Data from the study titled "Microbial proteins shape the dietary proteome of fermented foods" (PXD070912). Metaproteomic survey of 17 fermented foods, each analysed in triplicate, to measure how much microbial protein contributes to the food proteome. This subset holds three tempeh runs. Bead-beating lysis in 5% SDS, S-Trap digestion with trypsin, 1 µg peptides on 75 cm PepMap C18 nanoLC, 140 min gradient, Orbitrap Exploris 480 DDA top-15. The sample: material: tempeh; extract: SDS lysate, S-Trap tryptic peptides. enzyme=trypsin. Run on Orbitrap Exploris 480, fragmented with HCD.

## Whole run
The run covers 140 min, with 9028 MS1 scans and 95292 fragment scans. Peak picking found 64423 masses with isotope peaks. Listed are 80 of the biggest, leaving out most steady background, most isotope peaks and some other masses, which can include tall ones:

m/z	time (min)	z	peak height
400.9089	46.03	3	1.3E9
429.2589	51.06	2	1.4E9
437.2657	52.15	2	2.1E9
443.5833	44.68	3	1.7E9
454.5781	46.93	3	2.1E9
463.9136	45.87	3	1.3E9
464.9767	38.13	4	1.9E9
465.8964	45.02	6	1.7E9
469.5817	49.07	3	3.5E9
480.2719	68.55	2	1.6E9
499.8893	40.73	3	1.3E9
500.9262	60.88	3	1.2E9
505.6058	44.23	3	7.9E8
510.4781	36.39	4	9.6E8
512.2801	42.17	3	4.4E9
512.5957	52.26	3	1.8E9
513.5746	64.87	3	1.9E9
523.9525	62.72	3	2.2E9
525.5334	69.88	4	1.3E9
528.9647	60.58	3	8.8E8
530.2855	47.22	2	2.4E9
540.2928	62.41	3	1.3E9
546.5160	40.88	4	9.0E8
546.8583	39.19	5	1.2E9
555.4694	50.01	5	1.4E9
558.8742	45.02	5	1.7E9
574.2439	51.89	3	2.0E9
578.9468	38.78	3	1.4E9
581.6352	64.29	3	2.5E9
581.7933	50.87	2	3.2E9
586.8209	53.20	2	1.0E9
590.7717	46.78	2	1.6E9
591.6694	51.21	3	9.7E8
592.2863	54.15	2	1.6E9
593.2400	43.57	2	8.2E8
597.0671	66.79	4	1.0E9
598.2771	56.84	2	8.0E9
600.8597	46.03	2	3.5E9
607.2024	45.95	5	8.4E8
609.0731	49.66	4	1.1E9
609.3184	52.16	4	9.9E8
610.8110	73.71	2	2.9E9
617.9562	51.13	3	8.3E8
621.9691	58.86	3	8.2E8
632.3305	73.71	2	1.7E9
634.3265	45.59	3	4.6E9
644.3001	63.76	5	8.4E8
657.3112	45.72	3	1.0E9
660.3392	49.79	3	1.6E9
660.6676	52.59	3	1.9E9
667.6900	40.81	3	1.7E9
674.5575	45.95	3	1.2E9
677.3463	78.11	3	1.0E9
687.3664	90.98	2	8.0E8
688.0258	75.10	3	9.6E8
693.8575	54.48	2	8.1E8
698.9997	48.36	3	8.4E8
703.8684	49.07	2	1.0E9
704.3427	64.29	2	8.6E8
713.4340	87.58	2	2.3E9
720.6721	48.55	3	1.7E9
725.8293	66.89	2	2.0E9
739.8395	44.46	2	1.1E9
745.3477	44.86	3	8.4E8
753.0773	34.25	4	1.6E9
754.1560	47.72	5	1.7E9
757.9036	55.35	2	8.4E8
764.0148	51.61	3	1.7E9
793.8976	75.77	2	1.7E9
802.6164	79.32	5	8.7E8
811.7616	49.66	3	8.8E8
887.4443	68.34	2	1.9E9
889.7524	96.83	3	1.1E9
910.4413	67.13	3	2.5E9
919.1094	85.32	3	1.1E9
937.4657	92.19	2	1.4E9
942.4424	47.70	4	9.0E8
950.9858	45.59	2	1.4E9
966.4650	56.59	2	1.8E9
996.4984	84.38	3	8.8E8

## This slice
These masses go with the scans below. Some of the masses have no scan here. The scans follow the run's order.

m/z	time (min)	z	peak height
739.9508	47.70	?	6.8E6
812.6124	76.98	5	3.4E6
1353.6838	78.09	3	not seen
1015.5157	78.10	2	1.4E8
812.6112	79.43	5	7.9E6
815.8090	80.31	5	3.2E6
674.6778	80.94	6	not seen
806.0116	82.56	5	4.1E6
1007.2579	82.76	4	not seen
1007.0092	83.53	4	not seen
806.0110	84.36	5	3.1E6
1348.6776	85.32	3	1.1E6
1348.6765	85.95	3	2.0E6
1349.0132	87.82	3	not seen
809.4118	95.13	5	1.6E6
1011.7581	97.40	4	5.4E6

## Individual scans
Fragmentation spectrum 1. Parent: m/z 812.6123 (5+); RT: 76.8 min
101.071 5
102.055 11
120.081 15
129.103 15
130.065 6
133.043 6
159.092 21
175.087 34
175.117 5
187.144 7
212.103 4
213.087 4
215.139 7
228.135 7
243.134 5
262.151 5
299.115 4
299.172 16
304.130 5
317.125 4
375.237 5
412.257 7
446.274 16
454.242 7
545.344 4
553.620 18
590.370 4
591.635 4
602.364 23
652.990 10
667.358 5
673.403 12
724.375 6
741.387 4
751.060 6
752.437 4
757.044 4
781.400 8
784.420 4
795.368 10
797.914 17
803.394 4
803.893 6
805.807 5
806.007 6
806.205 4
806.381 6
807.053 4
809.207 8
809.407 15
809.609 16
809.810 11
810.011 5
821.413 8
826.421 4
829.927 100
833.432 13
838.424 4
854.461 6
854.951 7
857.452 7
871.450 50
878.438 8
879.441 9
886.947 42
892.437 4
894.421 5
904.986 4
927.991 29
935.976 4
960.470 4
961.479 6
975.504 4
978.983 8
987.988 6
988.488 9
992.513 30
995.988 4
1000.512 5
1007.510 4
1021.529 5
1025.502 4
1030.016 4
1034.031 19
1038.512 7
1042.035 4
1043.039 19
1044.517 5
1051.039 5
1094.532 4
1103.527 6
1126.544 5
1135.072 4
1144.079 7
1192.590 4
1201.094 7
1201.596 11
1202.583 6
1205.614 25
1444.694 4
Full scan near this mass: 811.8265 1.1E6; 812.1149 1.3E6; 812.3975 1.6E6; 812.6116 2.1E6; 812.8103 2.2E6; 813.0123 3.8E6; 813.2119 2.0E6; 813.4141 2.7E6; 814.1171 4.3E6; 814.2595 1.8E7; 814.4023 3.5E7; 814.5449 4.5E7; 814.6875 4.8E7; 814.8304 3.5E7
Leading candidate: LNALKPDNRIESEGGFIETW[Oxidation]NPNNKPFQC[Carbamidomethyl]AGVALSR
Reliability: highly likely
Identified fragments: y1 +R = 175.117 | y2 +S = 262.151 | y3 +L = 375.237 | y4 +A = 446.274 | y5 +V = 545.344 | y6 +G = 602.364 | y7 +A = 673.403 | y8 +C[Carbamidomethyl] = 833.432 | y11 +PFQ = 1205.614 | y12(2+) +K = 667.358 | y13(2+) +N = 724.375 | y14(2+) +N = 781.400 | y15(2+) +P = 829.927 | y15(3+) = 553.620 | y16(2+) +N = 886.947 | y16(3+) = 591.635 | y17(2+) +W[Oxidation] = 987.988 | y18(2+) +T = 1038.512 | b2 +LN = 228.135 | b3 +A = 299.172 | b4 +L = 412.257 | b7 +KPD = 752.437 | b15(2+) = 797.914 | b16(2+) +F = 871.450 | b17(2+) +I = 927.991 | b18(2+) +E = 992.513 | b19(2+) +T = 1043.039 | b20(2+) +W[Oxidation] = 1144.079 | b21(2+) +N = 1201.094 | y15-NH3(2+) = 821.413 | y16-NH3(2+) = 878.438 | y17-H2O(2+) = 978.983 | b19-H2O(2+) = 1034.031 | b20-H2O(2+) = 1135.072 | b21-NH3(2+) = 1192.590 | prec-NH3(5+) = 809.207 | internal NP = 212.103 | internal PD = 213.087 | internal IE-CO = 215.139 | internal IE = 243.134 | internal TW[Oxidation] = 304.130 | internal W[Oxidation]N = 317.125 | internal PNNK = 454.242 | imm(Q) = 101.071 | imm(E) = 102.055 | imm(F) = 120.081 | imm(C(cam)) = 133.043 | imm(W) = 159.092 | prec-NH3(5+) iso1 = 809.407 | prec-NH3(5+) iso2 = 809.609 | prec-NH3(5+) iso3 = 809.810 | y17(2+) iso1 = 988.488 | b21(2+) iso1 = 1201.596

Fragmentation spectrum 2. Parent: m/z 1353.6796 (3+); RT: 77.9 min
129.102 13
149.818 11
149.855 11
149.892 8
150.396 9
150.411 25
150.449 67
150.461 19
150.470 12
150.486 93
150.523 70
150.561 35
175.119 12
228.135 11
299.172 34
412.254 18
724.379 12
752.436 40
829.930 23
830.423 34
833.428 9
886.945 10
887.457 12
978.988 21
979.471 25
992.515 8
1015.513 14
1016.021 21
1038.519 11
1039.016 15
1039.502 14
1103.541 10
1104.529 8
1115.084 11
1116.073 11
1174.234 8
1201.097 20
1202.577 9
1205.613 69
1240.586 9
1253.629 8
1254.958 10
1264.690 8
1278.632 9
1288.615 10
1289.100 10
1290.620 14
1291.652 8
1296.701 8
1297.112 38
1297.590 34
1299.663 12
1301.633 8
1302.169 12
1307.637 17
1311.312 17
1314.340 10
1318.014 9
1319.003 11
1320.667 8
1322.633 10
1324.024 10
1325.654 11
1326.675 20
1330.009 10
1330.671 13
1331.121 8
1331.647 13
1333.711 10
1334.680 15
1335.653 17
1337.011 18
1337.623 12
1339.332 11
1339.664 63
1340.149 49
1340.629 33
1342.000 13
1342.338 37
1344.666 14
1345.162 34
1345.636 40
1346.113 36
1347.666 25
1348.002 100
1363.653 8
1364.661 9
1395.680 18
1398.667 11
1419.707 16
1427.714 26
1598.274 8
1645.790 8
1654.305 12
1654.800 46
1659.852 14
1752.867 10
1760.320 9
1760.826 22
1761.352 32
Leading candidate: LNALKPDNRIESEGGFIETW[Oxidation]NPNNKPFQC[Carbamidomethyl]AGVALSR
Reliability: about even
Identified fragments: y1 +R = 175.119 | y8 = 833.428 | y11 +PFQ = 1205.613 | y12 +K = 1333.711 | y13(2+) +N = 724.379 | y15(2+) +PN = 829.930 | y16(2+) +N = 886.945 | y18(2+) +TW[Oxidation] = 1038.519 | y29(2+) = 1654.305 | y31(2+) +PD = 1760.320 | b2 +LN = 228.135 | b3 +A = 299.172 | b4 +L = 412.254 | b7 +KPD = 752.436 | b11 = 1264.690 | b18(2+) = 992.515 | b21(2+) +TW[Oxidation]N = 1201.097 | b24(2+) +PNN = 1363.653 | b25(2+) +K = 1427.714 | y17-H2O(2+) = 978.988 | y17-NH3(2+) = 979.471 | y24-H2O(2+) = 1345.636 | y29-NH3(2+) = 1645.790 | prec-H2O(3+) = 1347.666 | prec-NH3(3+) = 1348.002 | y18(2+) iso1 = 1039.016 | y31(2+) iso1 = 1760.826

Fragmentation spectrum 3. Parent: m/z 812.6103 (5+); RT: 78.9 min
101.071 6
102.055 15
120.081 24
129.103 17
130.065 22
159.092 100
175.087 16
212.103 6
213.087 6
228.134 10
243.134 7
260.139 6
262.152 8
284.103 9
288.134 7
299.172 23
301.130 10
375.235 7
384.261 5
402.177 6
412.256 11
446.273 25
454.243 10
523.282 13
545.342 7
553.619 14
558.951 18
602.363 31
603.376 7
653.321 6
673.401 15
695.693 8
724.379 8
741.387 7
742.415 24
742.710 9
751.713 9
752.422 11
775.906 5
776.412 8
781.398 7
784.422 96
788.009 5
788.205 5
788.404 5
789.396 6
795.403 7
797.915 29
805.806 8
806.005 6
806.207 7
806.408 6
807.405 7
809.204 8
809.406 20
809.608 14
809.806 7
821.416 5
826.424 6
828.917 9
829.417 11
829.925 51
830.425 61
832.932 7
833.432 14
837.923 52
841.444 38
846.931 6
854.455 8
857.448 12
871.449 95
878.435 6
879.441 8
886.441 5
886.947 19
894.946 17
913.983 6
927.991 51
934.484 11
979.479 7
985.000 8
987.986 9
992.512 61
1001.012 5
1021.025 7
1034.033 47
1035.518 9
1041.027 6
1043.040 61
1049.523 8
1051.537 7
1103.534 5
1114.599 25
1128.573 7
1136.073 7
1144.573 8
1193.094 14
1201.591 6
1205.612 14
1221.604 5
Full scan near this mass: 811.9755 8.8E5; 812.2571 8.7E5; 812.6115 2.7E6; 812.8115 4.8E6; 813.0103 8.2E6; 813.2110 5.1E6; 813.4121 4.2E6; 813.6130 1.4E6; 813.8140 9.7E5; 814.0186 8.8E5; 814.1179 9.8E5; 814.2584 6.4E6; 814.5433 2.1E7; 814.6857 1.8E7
Same precursor as scan 1, but 2 min later. A modification may sit on another residue here, which would move the fragments between the two sites. Recurring here: that scan's y5, y6, y7, y8, y11, y13(2+), y14(2+) and y17(2+).
Leading candidate: LNALKPDNRIESEGGFIETWNP[Oxidation]NNKPFQC[Carbamidomethyl]AGVALSR
Reliability: more likely than not
Identified fragments: y2 +SR = 262.152 | y3 +L = 375.235 | y4 +A = 446.273 | y5 +V = 545.342 | y6 +G = 602.363 | y7 +A = 673.401 | y8 +C[Carbamidomethyl] = 833.432 | y11 +PFQ = 1205.612 | y13(2+) +NK = 724.379 | y14(2+) +N = 781.398 | y15(2+) +P[Oxidation] = 837.923 | y15(3+) = 558.951 | y16(2+) +N = 894.946 | y17(2+) +W = 987.986 | b2 +LN = 228.134 | b3 +A = 299.172 | b4 +L = 412.256 | b15(2+) = 797.915 | b16(2+) +F = 871.449 | b17(2+) +I = 927.991 | b18(2+) +E = 992.512 | b19(2+) +T = 1043.040 | b19(3+) = 695.693 | b20(2+) +W = 1136.073 | b21(2+) +N = 1193.094 | y15-H2O(2+) = 828.917 | y15-NH3(2+) = 829.417 | y17-NH3(2+) = 979.479 | b15-NH3(2+) = 789.396 | b19-H2O(2+) = 1034.033 | a4 = 384.261 | prec-NH3(5+) = 809.204 | internal PD = 213.087 | internal IE = 243.134 | internal TW-CO = 260.139 | internal TW = 288.134 | internal WN = 301.130 | internal TWN = 402.177 | internal NNKP = 454.243 | imm(Q) = 101.071 | imm(E) = 102.055 | imm(F) = 120.081 | imm(W) = 159.092 | prec-NH3(5+) iso1 = 809.406 | prec-NH3(5+) iso2 = 809.608 | prec-NH3(5+) iso3 = 809.806

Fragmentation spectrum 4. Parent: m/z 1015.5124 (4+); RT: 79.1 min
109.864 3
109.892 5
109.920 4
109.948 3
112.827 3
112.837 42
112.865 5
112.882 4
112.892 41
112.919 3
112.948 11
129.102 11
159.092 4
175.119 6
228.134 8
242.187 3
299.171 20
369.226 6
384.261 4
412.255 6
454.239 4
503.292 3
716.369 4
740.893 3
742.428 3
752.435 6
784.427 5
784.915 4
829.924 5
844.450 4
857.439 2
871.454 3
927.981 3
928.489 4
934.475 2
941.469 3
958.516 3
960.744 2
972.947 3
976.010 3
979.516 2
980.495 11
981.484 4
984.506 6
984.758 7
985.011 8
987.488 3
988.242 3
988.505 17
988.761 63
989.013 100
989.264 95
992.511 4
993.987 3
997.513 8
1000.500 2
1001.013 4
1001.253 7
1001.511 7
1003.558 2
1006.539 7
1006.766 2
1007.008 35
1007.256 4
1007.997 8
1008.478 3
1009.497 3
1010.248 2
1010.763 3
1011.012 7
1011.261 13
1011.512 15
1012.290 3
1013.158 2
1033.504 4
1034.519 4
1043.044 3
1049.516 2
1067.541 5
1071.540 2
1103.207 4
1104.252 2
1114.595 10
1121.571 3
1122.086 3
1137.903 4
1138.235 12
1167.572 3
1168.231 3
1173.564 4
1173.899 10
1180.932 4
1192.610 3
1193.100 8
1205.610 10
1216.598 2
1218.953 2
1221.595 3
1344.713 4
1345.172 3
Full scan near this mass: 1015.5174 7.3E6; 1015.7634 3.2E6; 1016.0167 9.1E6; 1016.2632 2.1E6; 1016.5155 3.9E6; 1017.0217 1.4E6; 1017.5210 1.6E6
Leading candidate: LNALKPDNRIESEGGFIETW[Oxidation]NPNNKPFQC[Carbamidomethyl]AGVALSR
Reliability: less likely
Other contenders: LNALKPDNRIESEGGFIETWNP[Oxidation]NNKPFQC[Carbamidomethyl]AGVALSR (less likely)
Positional isomers that this scan does not fully resolve.
Identified fragments (best match): y1 +R = 175.119 | y11 = 1205.610 | y15(2+) = 829.924 | y27(3+) = 1013.158 | y29(3+) +NR = 1103.207 | y31(3+) +PD = 1173.899 | y32(3+) +K = 1216.598 | b2 +LN = 228.134 | b3 +A = 299.171 | b4 +L = 412.255 | b7 +KPD = 752.435 | b13(2+) = 740.893 | b16(2+) +GGF = 871.454 | b17(2+) +I = 927.981 | b18(2+) +E = 992.511 | b19(2+) +T = 1043.044 | b26(3+) = 984.506 | b27(3+) +F = 1033.504 | b19-NH3(2+) = 1034.519 | a4 = 384.261 | prec-H2O(4+) = 1011.012 | prec-NH3(4+) = 1011.261 | imm(W) = 159.092 | b17(2+) iso1 = 928.489 | prec-NH3(4+) iso1 = 1011.512

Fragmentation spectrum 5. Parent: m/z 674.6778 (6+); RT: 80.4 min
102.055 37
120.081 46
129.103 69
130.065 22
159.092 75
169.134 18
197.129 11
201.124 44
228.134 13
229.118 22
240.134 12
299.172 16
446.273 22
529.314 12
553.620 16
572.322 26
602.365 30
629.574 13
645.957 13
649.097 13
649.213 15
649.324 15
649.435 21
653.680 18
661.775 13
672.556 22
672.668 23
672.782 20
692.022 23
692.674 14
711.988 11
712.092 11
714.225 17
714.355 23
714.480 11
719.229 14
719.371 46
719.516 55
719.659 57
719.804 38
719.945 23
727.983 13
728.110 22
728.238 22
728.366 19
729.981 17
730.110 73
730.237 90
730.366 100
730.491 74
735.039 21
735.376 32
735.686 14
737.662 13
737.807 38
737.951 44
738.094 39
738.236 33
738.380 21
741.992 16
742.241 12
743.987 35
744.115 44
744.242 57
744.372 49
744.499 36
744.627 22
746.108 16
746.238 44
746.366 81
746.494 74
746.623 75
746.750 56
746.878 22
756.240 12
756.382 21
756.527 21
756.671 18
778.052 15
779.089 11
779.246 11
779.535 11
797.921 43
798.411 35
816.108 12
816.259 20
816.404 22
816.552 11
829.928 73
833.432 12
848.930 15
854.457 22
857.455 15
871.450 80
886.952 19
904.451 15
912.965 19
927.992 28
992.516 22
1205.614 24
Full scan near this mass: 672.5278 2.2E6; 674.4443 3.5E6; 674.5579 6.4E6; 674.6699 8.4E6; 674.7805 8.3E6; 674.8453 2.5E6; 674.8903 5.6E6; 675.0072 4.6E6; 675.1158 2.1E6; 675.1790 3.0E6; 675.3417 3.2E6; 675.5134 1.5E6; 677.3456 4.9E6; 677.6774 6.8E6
Relative to scan 1, this peptide measures about 16.00 Da lighter. Recurring here: that scan's b18(2+), y4, y6, y8, y11, y15(2+), y15(3+) and y16(2+).
Leading candidate: LNALKPDNRIESEGGFIETWNPNNKPFQC[Carbamidomethyl]AGVALSR
Reliability: highly likely
Identified fragments: y4 = 446.273 | y6 +GV = 602.365 | y8 +C[Carbamidomethyl]A = 833.432 | y11 +PFQ = 1205.614 | y15(2+) = 829.928 | y15(3+) = 553.620 | y16(2+) +N = 886.952 | y19(3+) +ETW = 730.366 | b2 +LN = 228.134 | b3 +A = 299.172 | b15(2+) = 797.921 | b16(2+) +F = 871.450 | b17(2+) +I = 927.992 | b18(2+) +E = 992.516 | y8-NH3 = 816.404 | imm(E) = 102.055 | imm(F) = 120.081 | imm(W) = 159.092

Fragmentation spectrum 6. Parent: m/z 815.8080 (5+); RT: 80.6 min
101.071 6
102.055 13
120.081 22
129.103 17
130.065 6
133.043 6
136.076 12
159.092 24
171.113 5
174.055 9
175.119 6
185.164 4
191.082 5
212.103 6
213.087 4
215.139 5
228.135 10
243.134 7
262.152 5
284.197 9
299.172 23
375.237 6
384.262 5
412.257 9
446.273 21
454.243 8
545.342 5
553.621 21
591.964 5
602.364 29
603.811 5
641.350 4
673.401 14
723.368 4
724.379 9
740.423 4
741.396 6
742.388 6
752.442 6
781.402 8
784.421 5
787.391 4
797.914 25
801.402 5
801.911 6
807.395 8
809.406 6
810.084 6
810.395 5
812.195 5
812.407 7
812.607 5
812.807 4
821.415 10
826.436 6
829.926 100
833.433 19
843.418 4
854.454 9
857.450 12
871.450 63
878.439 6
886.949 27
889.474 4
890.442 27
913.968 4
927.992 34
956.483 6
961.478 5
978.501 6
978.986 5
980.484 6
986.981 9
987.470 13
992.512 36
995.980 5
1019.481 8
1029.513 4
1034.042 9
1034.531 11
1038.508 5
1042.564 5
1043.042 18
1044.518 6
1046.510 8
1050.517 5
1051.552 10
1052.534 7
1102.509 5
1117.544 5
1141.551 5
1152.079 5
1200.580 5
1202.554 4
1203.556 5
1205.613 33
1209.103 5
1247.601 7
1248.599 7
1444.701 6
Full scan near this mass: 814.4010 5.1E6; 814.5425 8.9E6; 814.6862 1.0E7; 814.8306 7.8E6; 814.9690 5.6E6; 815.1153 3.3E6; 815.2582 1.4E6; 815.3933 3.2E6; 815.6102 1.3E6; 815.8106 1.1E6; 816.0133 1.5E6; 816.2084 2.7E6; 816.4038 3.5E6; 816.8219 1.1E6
Relative to scan 5, the neutral mass is about 31.98 Da heavier. Shared peaks include that scan's b18(2+), y4, y6, y8, y11, y15(2+), y15(3+) and y16(2+).
Leading candidate: LNALKPDNRIESEGGFIETW[Dioxidation]NPNNKPFQC[Carbamidomethyl]AGVALSR
Reliability: highly likely
Identified fragments: y1 +R = 175.119 | y2 +S = 262.152 | y3 +L = 375.237 | y4 +A = 446.273 | y5 +V = 545.342 | y6 +G = 602.364 | y7 +A = 673.401 | y8 +C[Carbamidomethyl] = 833.433 | y11 +PFQ = 1205.613 | y13(2+) +NK = 724.379 | y14(2+) +N = 781.402 | y15(2+) +P = 829.926 | y15(3+) = 553.621 | y16(2+) +N = 886.949 | y17(2+) +W[Dioxidation] = 995.980 | y18(2+) +T = 1046.510 | b2 +LN = 228.135 | b3 +A = 299.172 | b4 +L = 412.257 | b15(2+) = 797.914 | b16(2+) +F = 871.450 | b17(2+) +I = 927.992 | b18(2+) +E = 992.512 | b19(2+) +T = 1043.042 | b20(2+) +W[Dioxidation] = 1152.079 | b21(2+) +N = 1209.103 | y15-NH3(2+) = 821.415 | y16-NH3(2+) = 878.439 | y17-H2O(2+) = 986.981 | y17-NH3(2+) = 987.470 | y19-NH3(2+) = 1102.509 | b19-NH3(2+) = 1034.531 | b21-NH3(2+) = 1200.580 | a4 = 384.262 | prec-NH3(5+) = 812.407 | internal VA = 171.113 | internal NP = 212.103 | internal PD = 213.087 | internal IE-CO = 215.139 | internal IE = 243.134 | internal VAL = 284.197 | internal PNNK = 454.243 | imm(Q) = 101.071 | imm(E) = 102.055 | imm(F) = 120.081 | imm(C(cam)) = 133.043 | imm(W) = 159.092 | prec-NH3(5+) iso1 = 812.607 | prec-NH3(5+) iso2 = 812.807

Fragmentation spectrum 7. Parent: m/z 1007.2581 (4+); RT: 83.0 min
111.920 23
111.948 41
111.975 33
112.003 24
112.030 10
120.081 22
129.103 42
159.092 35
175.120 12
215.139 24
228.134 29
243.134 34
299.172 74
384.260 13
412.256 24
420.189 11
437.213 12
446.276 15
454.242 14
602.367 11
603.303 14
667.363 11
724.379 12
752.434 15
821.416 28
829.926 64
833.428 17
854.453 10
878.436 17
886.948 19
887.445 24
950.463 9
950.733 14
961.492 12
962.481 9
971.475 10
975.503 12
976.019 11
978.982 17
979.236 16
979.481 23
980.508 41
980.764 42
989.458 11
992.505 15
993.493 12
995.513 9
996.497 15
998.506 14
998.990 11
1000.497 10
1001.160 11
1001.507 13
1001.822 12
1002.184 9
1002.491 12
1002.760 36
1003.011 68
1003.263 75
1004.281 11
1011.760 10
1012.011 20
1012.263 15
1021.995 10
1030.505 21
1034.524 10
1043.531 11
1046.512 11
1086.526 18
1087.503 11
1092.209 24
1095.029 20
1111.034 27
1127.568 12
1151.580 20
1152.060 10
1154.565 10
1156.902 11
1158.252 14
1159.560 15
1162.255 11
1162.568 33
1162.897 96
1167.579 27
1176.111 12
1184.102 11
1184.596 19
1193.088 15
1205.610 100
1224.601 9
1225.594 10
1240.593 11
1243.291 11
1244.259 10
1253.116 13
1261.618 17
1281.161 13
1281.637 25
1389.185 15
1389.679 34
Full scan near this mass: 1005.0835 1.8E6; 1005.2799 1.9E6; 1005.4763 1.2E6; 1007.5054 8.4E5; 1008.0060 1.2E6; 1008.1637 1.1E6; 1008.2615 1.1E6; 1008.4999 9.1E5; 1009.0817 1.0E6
Leading candidate: not identified

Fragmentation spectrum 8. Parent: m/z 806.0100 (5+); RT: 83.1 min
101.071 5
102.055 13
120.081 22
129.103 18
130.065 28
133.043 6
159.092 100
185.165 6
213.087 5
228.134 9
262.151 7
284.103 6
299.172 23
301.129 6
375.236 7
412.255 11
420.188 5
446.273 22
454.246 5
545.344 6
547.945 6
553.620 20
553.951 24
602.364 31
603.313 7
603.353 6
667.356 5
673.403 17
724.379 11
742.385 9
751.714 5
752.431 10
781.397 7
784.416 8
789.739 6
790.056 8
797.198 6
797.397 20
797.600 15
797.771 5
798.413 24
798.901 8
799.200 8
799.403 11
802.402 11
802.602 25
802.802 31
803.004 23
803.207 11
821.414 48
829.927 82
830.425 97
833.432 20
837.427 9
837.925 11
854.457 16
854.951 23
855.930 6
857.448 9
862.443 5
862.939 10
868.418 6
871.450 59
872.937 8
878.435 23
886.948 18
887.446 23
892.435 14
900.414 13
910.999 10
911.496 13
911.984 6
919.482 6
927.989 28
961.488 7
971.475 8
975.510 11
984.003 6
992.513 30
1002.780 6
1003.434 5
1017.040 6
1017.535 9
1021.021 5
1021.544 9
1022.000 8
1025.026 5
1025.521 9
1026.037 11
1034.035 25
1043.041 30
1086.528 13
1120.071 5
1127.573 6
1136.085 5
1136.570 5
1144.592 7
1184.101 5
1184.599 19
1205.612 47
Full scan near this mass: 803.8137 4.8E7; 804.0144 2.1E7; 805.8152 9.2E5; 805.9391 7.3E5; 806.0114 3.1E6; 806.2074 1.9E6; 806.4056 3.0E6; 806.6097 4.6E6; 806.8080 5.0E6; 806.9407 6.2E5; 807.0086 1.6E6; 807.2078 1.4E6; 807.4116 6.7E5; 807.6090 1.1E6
Compared with scan 5, the neutral mass is about 17.01 Da lighter. Recurring here: scan 5's b17(2+), b18(2+), y4, y6, y8, y11, y15(2+) and y15(3+). Shifted by that mass, divided by the ion's charge: scan 5's y16(2+) to 878.435.
Leading candidate: LNALKPDNRIESEGGFIETWN[Ammonia-loss]PNNKPFQC[Carbamidomethyl]AGVALSR
Reliability: about even
Other contenders: LNALKPDNRIESEGGFIETWNPN[Ammonia-loss]NKPFQC[Carbamidomethyl]AGVALSR (less likely)
Positional isomers that this scan does not fully resolve.
Identified fragments (best match): y2 +SR = 262.151 | y3 +L = 375.236 | y4 +A = 446.273 | y5 +V = 545.344 | y6 +G = 602.364 | y7 +A = 673.403 | y8 +C[Carbamidomethyl] = 833.432 | y9 +Q = 961.488 | y11 +PF = 1205.612 | y11(2+) = 603.313 | y12(2+) +K = 667.356 | y13(2+) +N = 724.379 | y14(2+) +N = 781.397 | y15(2+) +P = 829.927 | y15(3+) = 553.620 | y16(2+) +N[Ammonia-loss] = 878.435 | y17(2+) +W = 971.475 | y18(2+) +T = 1022.000 | y19(2+) +E = 1086.528 | y24(3+) = 892.435 | b2 +LN = 228.134 | b3 +A = 299.172 | b4 +L = 412.255 | b7 +KPD = 752.431 | b16(2+) = 871.450 | b17(2+) +I = 927.989 | b18(2+) +E = 992.513 | b19(2+) +T = 1043.041 | b20(2+) +W = 1136.085 | b21(3+) +N[Ammonia-loss] = 790.056 | y15-NH3(2+) = 821.414 | b16-H2O(2+) = 862.443 | b16-NH3(2+) = 862.939 | b17-NH3(2+) = 919.482 | b18-NH3(2+) = 984.003 | b19-H2O(2+) = 1034.035 | b20-NH3(2+) = 1127.573 | prec-H2O(5+) = 802.402 | prec-NH3(5+) = 802.602 | internal PD = 213.087 | internal WN[Ammonia-loss] = 284.103 | imm(Q) = 101.071 | imm(E) = 102.055 | imm(F) = 120.081 | imm(C(cam)) = 133.043 | imm(W) = 159.092 | y15(3+) iso1 = 553.951 | prec-NH3(5+) iso1 = 802.802 | prec-NH3(5+) iso2 = 803.004 | prec-NH3(5+) iso3 = 803.207 | y15(2+) iso1 = 830.425

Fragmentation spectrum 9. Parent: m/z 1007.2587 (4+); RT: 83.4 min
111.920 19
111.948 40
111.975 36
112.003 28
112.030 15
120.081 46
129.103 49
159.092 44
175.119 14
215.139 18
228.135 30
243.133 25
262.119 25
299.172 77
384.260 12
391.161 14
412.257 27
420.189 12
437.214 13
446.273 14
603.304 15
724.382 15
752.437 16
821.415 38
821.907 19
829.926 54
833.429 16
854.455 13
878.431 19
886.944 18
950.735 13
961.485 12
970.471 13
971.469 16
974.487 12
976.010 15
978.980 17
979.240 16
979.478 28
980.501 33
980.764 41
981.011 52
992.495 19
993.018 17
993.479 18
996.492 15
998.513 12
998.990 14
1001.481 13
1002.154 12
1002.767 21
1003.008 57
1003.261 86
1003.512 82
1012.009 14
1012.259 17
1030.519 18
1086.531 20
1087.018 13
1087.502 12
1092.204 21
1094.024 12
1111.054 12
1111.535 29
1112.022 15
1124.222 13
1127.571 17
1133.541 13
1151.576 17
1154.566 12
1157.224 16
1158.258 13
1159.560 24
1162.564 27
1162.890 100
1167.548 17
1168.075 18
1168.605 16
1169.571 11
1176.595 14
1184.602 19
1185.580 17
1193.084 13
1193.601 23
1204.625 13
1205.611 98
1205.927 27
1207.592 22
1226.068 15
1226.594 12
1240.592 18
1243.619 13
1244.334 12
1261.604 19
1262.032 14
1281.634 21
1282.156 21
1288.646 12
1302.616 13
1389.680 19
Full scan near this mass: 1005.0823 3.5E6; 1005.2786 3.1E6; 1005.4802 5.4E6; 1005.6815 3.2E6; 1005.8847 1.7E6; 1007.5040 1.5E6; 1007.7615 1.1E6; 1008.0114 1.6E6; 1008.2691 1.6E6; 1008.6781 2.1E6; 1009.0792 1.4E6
Leading candidate: no peptide assigned

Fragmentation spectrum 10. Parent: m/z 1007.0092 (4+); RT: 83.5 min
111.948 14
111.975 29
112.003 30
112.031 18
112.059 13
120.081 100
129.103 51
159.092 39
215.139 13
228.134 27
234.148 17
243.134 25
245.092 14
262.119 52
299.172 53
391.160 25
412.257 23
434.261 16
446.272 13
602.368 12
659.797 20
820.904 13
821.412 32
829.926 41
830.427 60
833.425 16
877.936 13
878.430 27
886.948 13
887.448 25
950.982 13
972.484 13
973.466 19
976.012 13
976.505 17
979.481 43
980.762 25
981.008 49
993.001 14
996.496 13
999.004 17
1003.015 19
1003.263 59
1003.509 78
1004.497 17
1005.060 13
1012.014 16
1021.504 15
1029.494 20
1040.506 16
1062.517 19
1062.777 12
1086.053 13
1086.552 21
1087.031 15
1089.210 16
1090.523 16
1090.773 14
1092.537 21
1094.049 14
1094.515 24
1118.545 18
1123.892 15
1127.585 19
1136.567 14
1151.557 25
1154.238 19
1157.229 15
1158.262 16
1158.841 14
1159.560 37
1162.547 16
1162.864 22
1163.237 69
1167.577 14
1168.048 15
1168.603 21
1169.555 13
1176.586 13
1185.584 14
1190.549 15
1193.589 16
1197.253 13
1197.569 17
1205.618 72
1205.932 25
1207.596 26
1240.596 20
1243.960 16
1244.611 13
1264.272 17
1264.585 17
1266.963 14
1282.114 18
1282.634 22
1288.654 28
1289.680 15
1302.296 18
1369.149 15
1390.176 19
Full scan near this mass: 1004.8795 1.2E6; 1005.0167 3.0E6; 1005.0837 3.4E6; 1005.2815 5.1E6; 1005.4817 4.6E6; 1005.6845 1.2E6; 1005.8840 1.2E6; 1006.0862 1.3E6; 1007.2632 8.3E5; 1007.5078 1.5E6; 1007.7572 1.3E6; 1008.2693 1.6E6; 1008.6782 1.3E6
Leading candidate: LNALKPDNRIESEGGFIET[Dehydrated]WNPNNKPFQC[Carbamidomethyl]AGVALSR
Reliability: less likely
Identified fragments: y4 = 446.272 | y6 +GV = 602.368 | y8 +C[Carbamidomethyl]A = 833.425 | y11 +PFQ = 1205.618 | y15(2+) = 829.926 | y16(2+) +N = 886.948 | y18(2+) +T[Dehydrated]W = 1021.504 | y22(2+) = 1244.611 | y31(3+) = 1162.547 | b2 +LN = 228.134 | b3 +A = 299.172 | b4 +L = 412.257 | y15-NH3(2+) = 821.412 | y16-H2O(2+) = 877.936 | y16-NH3(2+) = 878.430 | y21-NH3(2+) = 1207.596 | b20-NH3(2+) = 1118.545 | internal GGF = 262.119 | internal EGGF = 391.160 | imm(F) = 120.081 | imm(W) = 159.092 | y15(2+) iso1 = 830.427 | y16(2+) iso1 = 887.448

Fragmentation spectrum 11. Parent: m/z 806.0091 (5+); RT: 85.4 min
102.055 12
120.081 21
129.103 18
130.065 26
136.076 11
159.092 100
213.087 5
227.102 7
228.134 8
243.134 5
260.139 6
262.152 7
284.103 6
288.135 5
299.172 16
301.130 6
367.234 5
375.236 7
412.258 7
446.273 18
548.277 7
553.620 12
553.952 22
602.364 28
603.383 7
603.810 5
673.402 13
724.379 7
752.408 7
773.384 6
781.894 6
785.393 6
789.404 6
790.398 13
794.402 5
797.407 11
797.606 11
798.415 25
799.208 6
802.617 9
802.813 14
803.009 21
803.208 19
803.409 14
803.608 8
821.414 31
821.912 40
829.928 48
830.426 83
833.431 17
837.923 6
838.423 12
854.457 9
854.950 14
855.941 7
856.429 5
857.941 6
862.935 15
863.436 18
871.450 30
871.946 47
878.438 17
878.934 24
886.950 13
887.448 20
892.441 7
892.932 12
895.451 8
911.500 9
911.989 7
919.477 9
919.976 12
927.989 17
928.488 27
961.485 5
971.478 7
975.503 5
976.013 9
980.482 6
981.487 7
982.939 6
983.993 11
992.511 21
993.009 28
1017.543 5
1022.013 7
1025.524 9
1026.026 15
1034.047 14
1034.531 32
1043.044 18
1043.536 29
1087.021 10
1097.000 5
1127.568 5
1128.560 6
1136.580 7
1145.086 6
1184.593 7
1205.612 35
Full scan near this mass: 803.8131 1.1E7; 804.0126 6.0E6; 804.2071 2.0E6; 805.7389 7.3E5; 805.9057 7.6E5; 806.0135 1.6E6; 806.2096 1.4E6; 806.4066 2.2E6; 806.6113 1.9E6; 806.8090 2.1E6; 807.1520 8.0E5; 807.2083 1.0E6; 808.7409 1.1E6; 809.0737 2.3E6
Leading candidate: unidentified

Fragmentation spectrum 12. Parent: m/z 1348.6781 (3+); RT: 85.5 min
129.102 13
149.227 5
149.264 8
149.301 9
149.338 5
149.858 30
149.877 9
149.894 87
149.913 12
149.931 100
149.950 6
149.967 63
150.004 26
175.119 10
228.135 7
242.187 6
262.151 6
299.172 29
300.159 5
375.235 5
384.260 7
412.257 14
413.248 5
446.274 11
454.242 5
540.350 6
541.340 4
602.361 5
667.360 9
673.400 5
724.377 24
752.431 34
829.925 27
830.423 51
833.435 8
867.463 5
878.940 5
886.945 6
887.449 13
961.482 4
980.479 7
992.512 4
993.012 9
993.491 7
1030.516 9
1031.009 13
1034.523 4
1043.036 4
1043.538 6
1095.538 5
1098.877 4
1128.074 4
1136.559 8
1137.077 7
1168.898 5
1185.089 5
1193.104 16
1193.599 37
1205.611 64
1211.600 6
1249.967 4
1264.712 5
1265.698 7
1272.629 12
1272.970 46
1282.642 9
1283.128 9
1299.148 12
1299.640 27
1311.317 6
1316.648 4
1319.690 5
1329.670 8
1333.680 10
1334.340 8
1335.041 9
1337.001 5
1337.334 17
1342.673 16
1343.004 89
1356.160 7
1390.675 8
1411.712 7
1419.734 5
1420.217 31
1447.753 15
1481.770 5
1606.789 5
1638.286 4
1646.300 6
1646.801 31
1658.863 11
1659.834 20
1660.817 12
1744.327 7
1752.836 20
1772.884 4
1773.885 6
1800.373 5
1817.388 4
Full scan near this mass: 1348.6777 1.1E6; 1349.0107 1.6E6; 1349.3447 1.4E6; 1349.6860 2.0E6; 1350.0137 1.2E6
Against scan 5, the neutral mass is about 0.99 Da heavier. Shared peaks include that scan's b2, b3, b18(2+), y4, y6, y8 and y11. Moved by the same mass, divided by the ion's charge: that scan's y15(2+) to 830.423, y16(2+) to 887.449.
Leading candidate: LNALKPDNRIESEGGFIETWNPN[Deamidated]NKPFQC[Carbamidomethyl]AGVALSR
Reliability: highly likely
Identified fragments: y1 +R = 175.119 | y2 +S = 262.151 | y3 +L = 375.235 | y4 +A = 446.274 | y6 +GV = 602.361 | y7 +A = 673.400 | y8 +C[Carbamidomethyl] = 833.435 | y9 +Q = 961.482 | y11 +PF = 1205.611 | y12(2+) +K = 667.360 | y13 +N = 1447.753 | y13(2+) = 724.377 | y15 +PN[Deamidated] = 1659.834 | y15(2+) = 830.423 | y16 +N = 1773.885 | y16(2+) = 887.449 | y17(2+) +W = 980.479 | y18(2+) +T = 1031.009 | y19(2+) +E = 1095.538 | y23(2+) = 1282.642 | y25(2+) +SE = 1390.675 | y29(2+) = 1646.801 | y31(2+) +PD = 1752.836 | y34(3+) +ALK = 1272.970 | b2 +LN = 228.135 | b3 +A = 299.172 | b4 +L = 412.257 | b5 +K = 540.350 | b7 +PD = 752.431 | b11 = 1264.712 | b18(2+) = 992.512 | b19(2+) +T = 1043.036 | b21(2+) +WN = 1193.104 | b23(2+) +PN[Deamidated] = 1299.148 | b24(2+) +N = 1356.160 | b25(2+) +K = 1420.217 | y16-NH3(2+) = 878.940 | y29-NH3(2+) = 1638.286 | y31-NH3(2+) = 1744.327 | b19-NH3(2+) = 1034.523 | b25-NH3(2+) = 1411.712 | a4 = 384.260 | prec-H2O(3+) = 1342.673 | prec-NH3(3+) = 1343.004 | internal LK = 242.187 | b18(2+) iso1 = 993.012 | b19(2+) iso1 = 1043.538 | b21(2+) iso1 = 1193.599 | b23(2+) iso1 = 1299.640

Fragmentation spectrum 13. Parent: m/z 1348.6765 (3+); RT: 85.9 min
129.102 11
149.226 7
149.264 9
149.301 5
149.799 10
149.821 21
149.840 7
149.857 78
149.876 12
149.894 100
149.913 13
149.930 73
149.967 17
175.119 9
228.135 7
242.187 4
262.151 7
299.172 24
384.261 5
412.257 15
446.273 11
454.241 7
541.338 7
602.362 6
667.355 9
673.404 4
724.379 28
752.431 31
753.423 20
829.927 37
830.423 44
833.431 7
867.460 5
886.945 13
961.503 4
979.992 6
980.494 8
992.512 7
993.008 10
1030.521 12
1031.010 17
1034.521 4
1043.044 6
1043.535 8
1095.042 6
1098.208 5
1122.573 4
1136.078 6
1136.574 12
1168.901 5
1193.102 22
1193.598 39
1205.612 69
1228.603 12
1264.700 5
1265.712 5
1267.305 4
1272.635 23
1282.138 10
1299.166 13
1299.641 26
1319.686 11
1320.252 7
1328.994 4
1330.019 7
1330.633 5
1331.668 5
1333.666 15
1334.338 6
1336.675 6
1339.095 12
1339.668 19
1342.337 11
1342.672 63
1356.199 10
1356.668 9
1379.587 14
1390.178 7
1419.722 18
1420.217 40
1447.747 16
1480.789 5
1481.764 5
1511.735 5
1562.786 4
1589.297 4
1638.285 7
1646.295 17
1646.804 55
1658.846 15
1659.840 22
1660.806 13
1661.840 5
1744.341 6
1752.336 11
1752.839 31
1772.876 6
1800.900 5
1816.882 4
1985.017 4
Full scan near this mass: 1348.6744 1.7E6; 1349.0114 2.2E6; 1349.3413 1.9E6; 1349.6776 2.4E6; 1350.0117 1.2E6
Same precursor as scan 12 and at about the same time. A modification may sit on another residue here, which would move the fragments between the two sites. The peaks in common include scan 12's y8, y9, y11, y12(2+), y13, y13(2+), y29(2+) and y31(2+).
Leading candidate: LNALKPDN[Deamidated]RIESEGGFIETWNPNNKPFQC[Carbamidomethyl]AGVALSR
Reliability: highly likely
Identified fragments: y1 +R = 175.119 | y2 +S = 262.151 | y4 +AL = 446.273 | y6 +GV = 602.362 | y7 +A = 673.404 | y8 +C[Carbamidomethyl] = 833.431 | y9 +Q = 961.503 | y11 +PF = 1205.612 | y12(2+) +K = 667.355 | y13 +N = 1447.747 | y13(2+) = 724.379 | y15 +PN = 1658.846 | y15(2+) = 829.927 | y16 +N = 1772.876 | y16(2+) = 886.945 | y17(2+) +W = 979.992 | y18(2+) +T = 1030.521 | y19(2+) +E = 1095.042 | y23(2+) = 1282.138 | y25(2+) +SE = 1390.178 | y28(2+) +RIE = 1589.297 | y29(2+) +N[Deamidated] = 1646.804 | y31(2+) +PD = 1752.839 | y32(2+) +K = 1816.882 | b2 +LN = 228.135 | b3 +A = 299.172 | b4 +L = 412.257 | b7 +KPD = 752.431 | b8 +N[Deamidated] = 867.460 | b13 = 1481.764 | b18 = 1985.017 | b18(2+) = 993.008 | b19(2+) +T = 1043.535 | b20(2+) +W = 1136.574 | b21(2+) +N = 1193.598 | b25(2+) = 1420.217 | y29-NH3(2+) = 1638.285 | y31-NH3(2+) = 1744.341 | b19-H2O(2+) = 1034.521 | a4 = 384.261 | prec-H2O(3+) = 1342.672 | internal LK = 242.187 | internal PNNK = 454.241 | y15(2+) iso1 = 830.423 | y17(2+) iso1 = 980.494 | y15 iso1 = 1659.840

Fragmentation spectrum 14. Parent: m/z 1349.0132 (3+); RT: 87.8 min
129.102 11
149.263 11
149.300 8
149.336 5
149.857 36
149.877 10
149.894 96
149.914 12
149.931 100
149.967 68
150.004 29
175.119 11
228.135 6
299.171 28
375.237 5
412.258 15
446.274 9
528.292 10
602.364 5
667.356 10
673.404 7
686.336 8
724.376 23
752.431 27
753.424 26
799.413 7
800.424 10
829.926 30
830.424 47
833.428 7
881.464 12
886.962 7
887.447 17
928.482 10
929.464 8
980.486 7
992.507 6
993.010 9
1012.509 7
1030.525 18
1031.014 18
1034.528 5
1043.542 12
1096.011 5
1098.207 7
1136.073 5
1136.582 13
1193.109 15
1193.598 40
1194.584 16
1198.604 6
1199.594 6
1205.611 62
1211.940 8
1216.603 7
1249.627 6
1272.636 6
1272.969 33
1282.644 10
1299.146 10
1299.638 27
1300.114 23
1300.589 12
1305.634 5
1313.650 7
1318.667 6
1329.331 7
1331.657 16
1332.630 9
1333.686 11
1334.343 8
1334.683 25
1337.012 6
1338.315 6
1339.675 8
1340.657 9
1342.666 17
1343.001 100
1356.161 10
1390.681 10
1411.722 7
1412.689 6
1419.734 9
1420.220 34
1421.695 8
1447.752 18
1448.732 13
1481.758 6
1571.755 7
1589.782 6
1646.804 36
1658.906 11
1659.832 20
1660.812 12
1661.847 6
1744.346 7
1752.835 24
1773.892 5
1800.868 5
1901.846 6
Leading candidate: LNALKPDNRIESEGGFIETWNPN[Deamidated]NKPFQC[Carbamidomethyl]AGVALSR isolated at M+1
Reliability: highly likely
Identified fragments: y1 +R = 175.119 | y3 +LS = 375.237 | y4 +A = 446.274 | y6 +GV = 602.364 | y7 +A = 673.404 | y8 +C[Carbamidomethyl] = 833.428 | y11 +PFQ = 1205.611 | y12 +K = 1333.686 | y12(2+) = 667.356 | y13 +N = 1447.752 | y13(2+) = 724.376 | y15 +PN[Deamidated] = 1659.832 | y15(2+) = 830.424 | y16 +N = 1773.892 | y16(2+) = 887.447 | y17(2+) +W = 980.486 | y18(2+) +T = 1031.014 | y23(2+) = 1282.644 | y25(2+) +SE = 1390.681 | y28(2+) +RIE = 1589.782 | y29(2+) +N = 1646.804 | y31(2+) +PD = 1752.835 | y34(3+) +ALK = 1272.969 | b2 +LN = 228.135 | b3 +A = 299.171 | b4 +L = 412.258 | b7 +KPD = 752.431 | b18(2+) = 992.507 | b20(2+) +TW = 1136.073 | b21(2+) +N = 1193.109 | b23(2+) +PN[Deamidated] = 1299.146 | b24(2+) +N = 1356.161 | b25(2+) +K = 1420.220 | y21-H2O(2+) = 1216.603 | y31-NH3(2+) = 1744.346 | b12-NH3 = 1334.683 | b19-NH3(2+) = 1034.528 | prec-H2O(3+) = 1342.666 | prec-NH3(3+) = 1343.001 | b18(2+) iso1 = 993.010 | b20(2+) iso1 = 1136.582 | b23(2+) iso1 = 1299.638

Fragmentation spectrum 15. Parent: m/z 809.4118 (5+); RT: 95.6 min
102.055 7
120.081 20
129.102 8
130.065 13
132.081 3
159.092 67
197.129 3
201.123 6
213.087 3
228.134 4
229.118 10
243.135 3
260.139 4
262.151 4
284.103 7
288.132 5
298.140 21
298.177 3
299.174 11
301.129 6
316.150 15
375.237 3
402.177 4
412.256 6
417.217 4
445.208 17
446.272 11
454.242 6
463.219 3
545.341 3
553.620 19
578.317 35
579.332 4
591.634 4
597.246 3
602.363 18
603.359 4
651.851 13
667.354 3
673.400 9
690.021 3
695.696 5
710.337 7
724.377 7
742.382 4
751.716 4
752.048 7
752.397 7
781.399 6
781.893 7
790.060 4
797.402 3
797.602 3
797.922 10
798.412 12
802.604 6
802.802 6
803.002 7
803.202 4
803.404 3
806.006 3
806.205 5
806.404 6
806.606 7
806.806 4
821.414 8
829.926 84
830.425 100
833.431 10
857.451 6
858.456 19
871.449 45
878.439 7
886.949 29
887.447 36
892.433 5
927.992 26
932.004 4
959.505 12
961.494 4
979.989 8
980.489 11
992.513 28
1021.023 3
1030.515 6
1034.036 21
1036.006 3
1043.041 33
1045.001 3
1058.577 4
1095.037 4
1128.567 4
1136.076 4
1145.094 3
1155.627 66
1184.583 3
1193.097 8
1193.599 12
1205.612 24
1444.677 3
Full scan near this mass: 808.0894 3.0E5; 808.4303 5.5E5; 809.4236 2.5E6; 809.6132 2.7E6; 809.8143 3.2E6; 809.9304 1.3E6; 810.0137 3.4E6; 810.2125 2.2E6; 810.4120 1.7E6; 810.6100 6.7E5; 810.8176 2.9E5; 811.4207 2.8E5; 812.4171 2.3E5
The same neutral mass as scan 5, in a different charge state, but 15 min later. Recurring here: scan 5's b18(2+), y4, y6, y8, y11, y15(2+), y15(3+) and y16(2+).
Leading candidate: LNALKPDNRIESEGGFIETWNPNNKPFQC[Carbamidomethyl]AGVALSR
Reliability: almost certain
Identified fragments: y2 +SR = 262.151 | y3 +L = 375.237 | y4 +A = 446.272 | y5 +V = 545.341 | y6 +G = 602.363 | y7 +A = 673.400 | y8 +C[Carbamidomethyl] = 833.431 | y8(2+) = 417.217 | y9 +Q = 961.494 | y11 +PF = 1205.612 | y12(2+) +K = 667.354 | y13(2+) +N = 724.377 | y14(2+) +N = 781.399 | y15(2+) +P = 829.926 | y15(3+) = 553.620 | y16(2+) +N = 886.949 | y16(3+) = 591.634 | y17(2+) +W = 979.989 | y18(2+) +T = 1030.515 | y19(2+) +E = 1095.037 | b2 +LN = 228.134 | b3 +A = 299.174 | b4 +L = 412.256 | b15(2+) = 797.922 | b16(2+) +F = 871.449 | b17(2+) +I = 927.992 | b18(2+) +E = 992.513 | b19(2+) +T = 1043.041 | b19(3+) = 695.696 | b20(2+) +W = 1136.076 | b21(2+) +N = 1193.097 | y15-NH3(2+) = 821.414 | y16-NH3(2+) = 878.439 | b19-H2O(2+) = 1034.036 | b21-NH3(2+) = 1184.583 | prec-NH3(5+) = 806.006 | internal LS = 201.123 | internal PD = 213.087 | internal IE = 243.135 | internal TW-CO = 260.139 | internal TW = 288.132 | internal WN = 301.129 | internal TWN = 402.177 | internal PNNK = 454.242 | imm(E) = 102.055 | imm(F) = 120.081 | imm(W) = 159.092 | prec-NH3(5+) iso1 = 806.205 | prec-NH3(5+) iso2 = 806.404 | prec-NH3(5+) iso3 = 806.606 | y15(2+) iso1 = 830.425 | y16(2+) iso1 = 887.447 | y17(2+) iso1 = 980.489 | b21(2+) iso1 = 1193.599

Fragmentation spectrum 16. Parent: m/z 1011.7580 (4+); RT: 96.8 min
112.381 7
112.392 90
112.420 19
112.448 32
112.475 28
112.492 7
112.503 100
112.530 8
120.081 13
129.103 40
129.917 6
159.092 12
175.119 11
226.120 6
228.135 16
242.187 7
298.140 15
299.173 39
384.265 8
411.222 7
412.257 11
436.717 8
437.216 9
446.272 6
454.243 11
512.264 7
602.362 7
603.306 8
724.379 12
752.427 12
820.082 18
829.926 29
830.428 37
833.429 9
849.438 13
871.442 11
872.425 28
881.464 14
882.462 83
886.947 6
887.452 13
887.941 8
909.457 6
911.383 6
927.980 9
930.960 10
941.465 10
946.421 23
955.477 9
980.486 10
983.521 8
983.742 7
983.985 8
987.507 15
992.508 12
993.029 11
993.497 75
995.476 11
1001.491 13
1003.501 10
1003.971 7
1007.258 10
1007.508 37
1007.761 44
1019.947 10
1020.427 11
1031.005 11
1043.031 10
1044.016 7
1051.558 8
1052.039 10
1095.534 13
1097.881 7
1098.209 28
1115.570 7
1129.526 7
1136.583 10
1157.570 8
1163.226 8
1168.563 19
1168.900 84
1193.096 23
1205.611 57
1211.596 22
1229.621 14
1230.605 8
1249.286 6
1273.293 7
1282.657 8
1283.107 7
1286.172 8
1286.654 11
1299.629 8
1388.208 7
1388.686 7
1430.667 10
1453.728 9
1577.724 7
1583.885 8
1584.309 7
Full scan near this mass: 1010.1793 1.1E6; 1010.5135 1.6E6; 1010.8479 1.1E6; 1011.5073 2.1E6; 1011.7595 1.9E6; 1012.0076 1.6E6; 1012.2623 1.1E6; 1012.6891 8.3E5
The same neutral mass as scan 13, at another charge, but 11 min later. A modification may sit on another residue here, which would move the fragments between the two sites. Shared peaks include scan 13's b4, b7, y1, y4, y6, y8, y11 and y13(2+).
Leading candidate: LNALKPDNRIESEGGFIETWNPN[Deamidated]NKPFQC[Carbamidomethyl]AGVALSR
Reliability: more likely than not
Other contenders: LNALKPDNRIESEGGFIETWNPNN[Deamidated]KPFQC[Carbamidomethyl]AGVALSR (less likely)
Positional isomers that this scan does not fully resolve.
Identified fragments (best match): y1 +R = 175.119 | y4 +ALS = 446.272 | y6 +GV = 602.362 | y8 +C[Carbamidomethyl]A = 833.429 | y11 +PFQ = 1205.611 | y11(2+) = 603.306 | y13(2+) +NK = 724.379 | y15(2+) +PN[Deamidated] = 830.428 | y16(2+) +N = 887.452 | y17(2+) +W = 980.486 | y18(2+) +T = 1031.005 | y19(2+) +E = 1095.534 | y29(3+) = 1098.209 | y31(3+) +PD = 1168.900 | y32(3+) +K = 1211.596 | y33(3+) +L = 1249.286 | b2 +LN = 228.135 | b3 +A = 299.173 | b4 +L = 412.257 | b7 +KPD = 752.427 | b16(2+) = 871.442 | b17(2+) +I = 927.980 | b18(2+) +E = 992.508 | b19(2+) +T = 1043.031 | b21(2+) +WN = 1193.096 | b8-NH3 = 849.438 | b18-H2O(2+) = 983.521 | b18-NH3(2+) = 983.985 | prec-H2O(4+) = 1007.258 | prec-NH3(4+) = 1007.508 | imm(F) = 120.081 | imm(W) = 159.092 | prec-NH3(4+) iso1 = 1007.761

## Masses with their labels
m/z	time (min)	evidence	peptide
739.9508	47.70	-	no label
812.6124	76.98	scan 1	LNALKPDNRIESEGGFIETW[Oxidation]NPNNKPFQC[Carbamidomethyl]AGVALSR
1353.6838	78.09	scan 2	LNALKPDNRIESEGGFIETW[Oxidation]NPNNKPFQC[Carbamidomethyl]AGVALSR (only a guess)
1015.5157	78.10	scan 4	LNALKPDNRIESEGGFIETW[Oxidation]NPNNKPFQC[Carbamidomethyl]AGVALSR (only a guess)
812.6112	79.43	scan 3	LNALKPDNRIESEGGFIETWNP[Oxidation]NNKPFQC[Carbamidomethyl]AGVALSR (uncertain)
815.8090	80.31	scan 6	LNALKPDNRIESEGGFIETW[Dioxidation]NPNNKPFQC[Carbamidomethyl]AGVALSR
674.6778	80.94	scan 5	LNALKPDNRIESEGGFIETWNPNNKPFQC[Carbamidomethyl]AGVALSR
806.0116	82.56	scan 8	LNALKPDNRIESEGGFIETWN[Ammonia-loss]PNNKPFQC[Carbamidomethyl]AGVALSR (uncertain)
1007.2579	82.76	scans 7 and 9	no label
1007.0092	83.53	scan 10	LNALKPDNRIESEGGFIET[Dehydrated]WNPNNKPFQC[Carbamidomethyl]AGVALSR (only a guess)
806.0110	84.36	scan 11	no label
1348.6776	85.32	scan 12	LNALKPDNRIESEGGFIETWNPN[Deamidated]NKPFQC[Carbamidomethyl]AGVALSR
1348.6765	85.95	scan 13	LNALKPDN[Deamidated]RIESEGGFIETWNPNNKPFQC[Carbamidomethyl]AGVALSR
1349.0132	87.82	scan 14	LNALKPDNRIESEGGFIETWNPN[Deamidated]NKPFQC[Carbamidomethyl]AGVALSR isolated at M+1
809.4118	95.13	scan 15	LNALKPDNRIESEGGFIETWNPNNKPFQC[Carbamidomethyl]AGVALSR
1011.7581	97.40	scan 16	LNALKPDNRIESEGGFIETWNPN[Deamidated]NKPFQC[Carbamidomethyl]AGVALSR (site uncertain)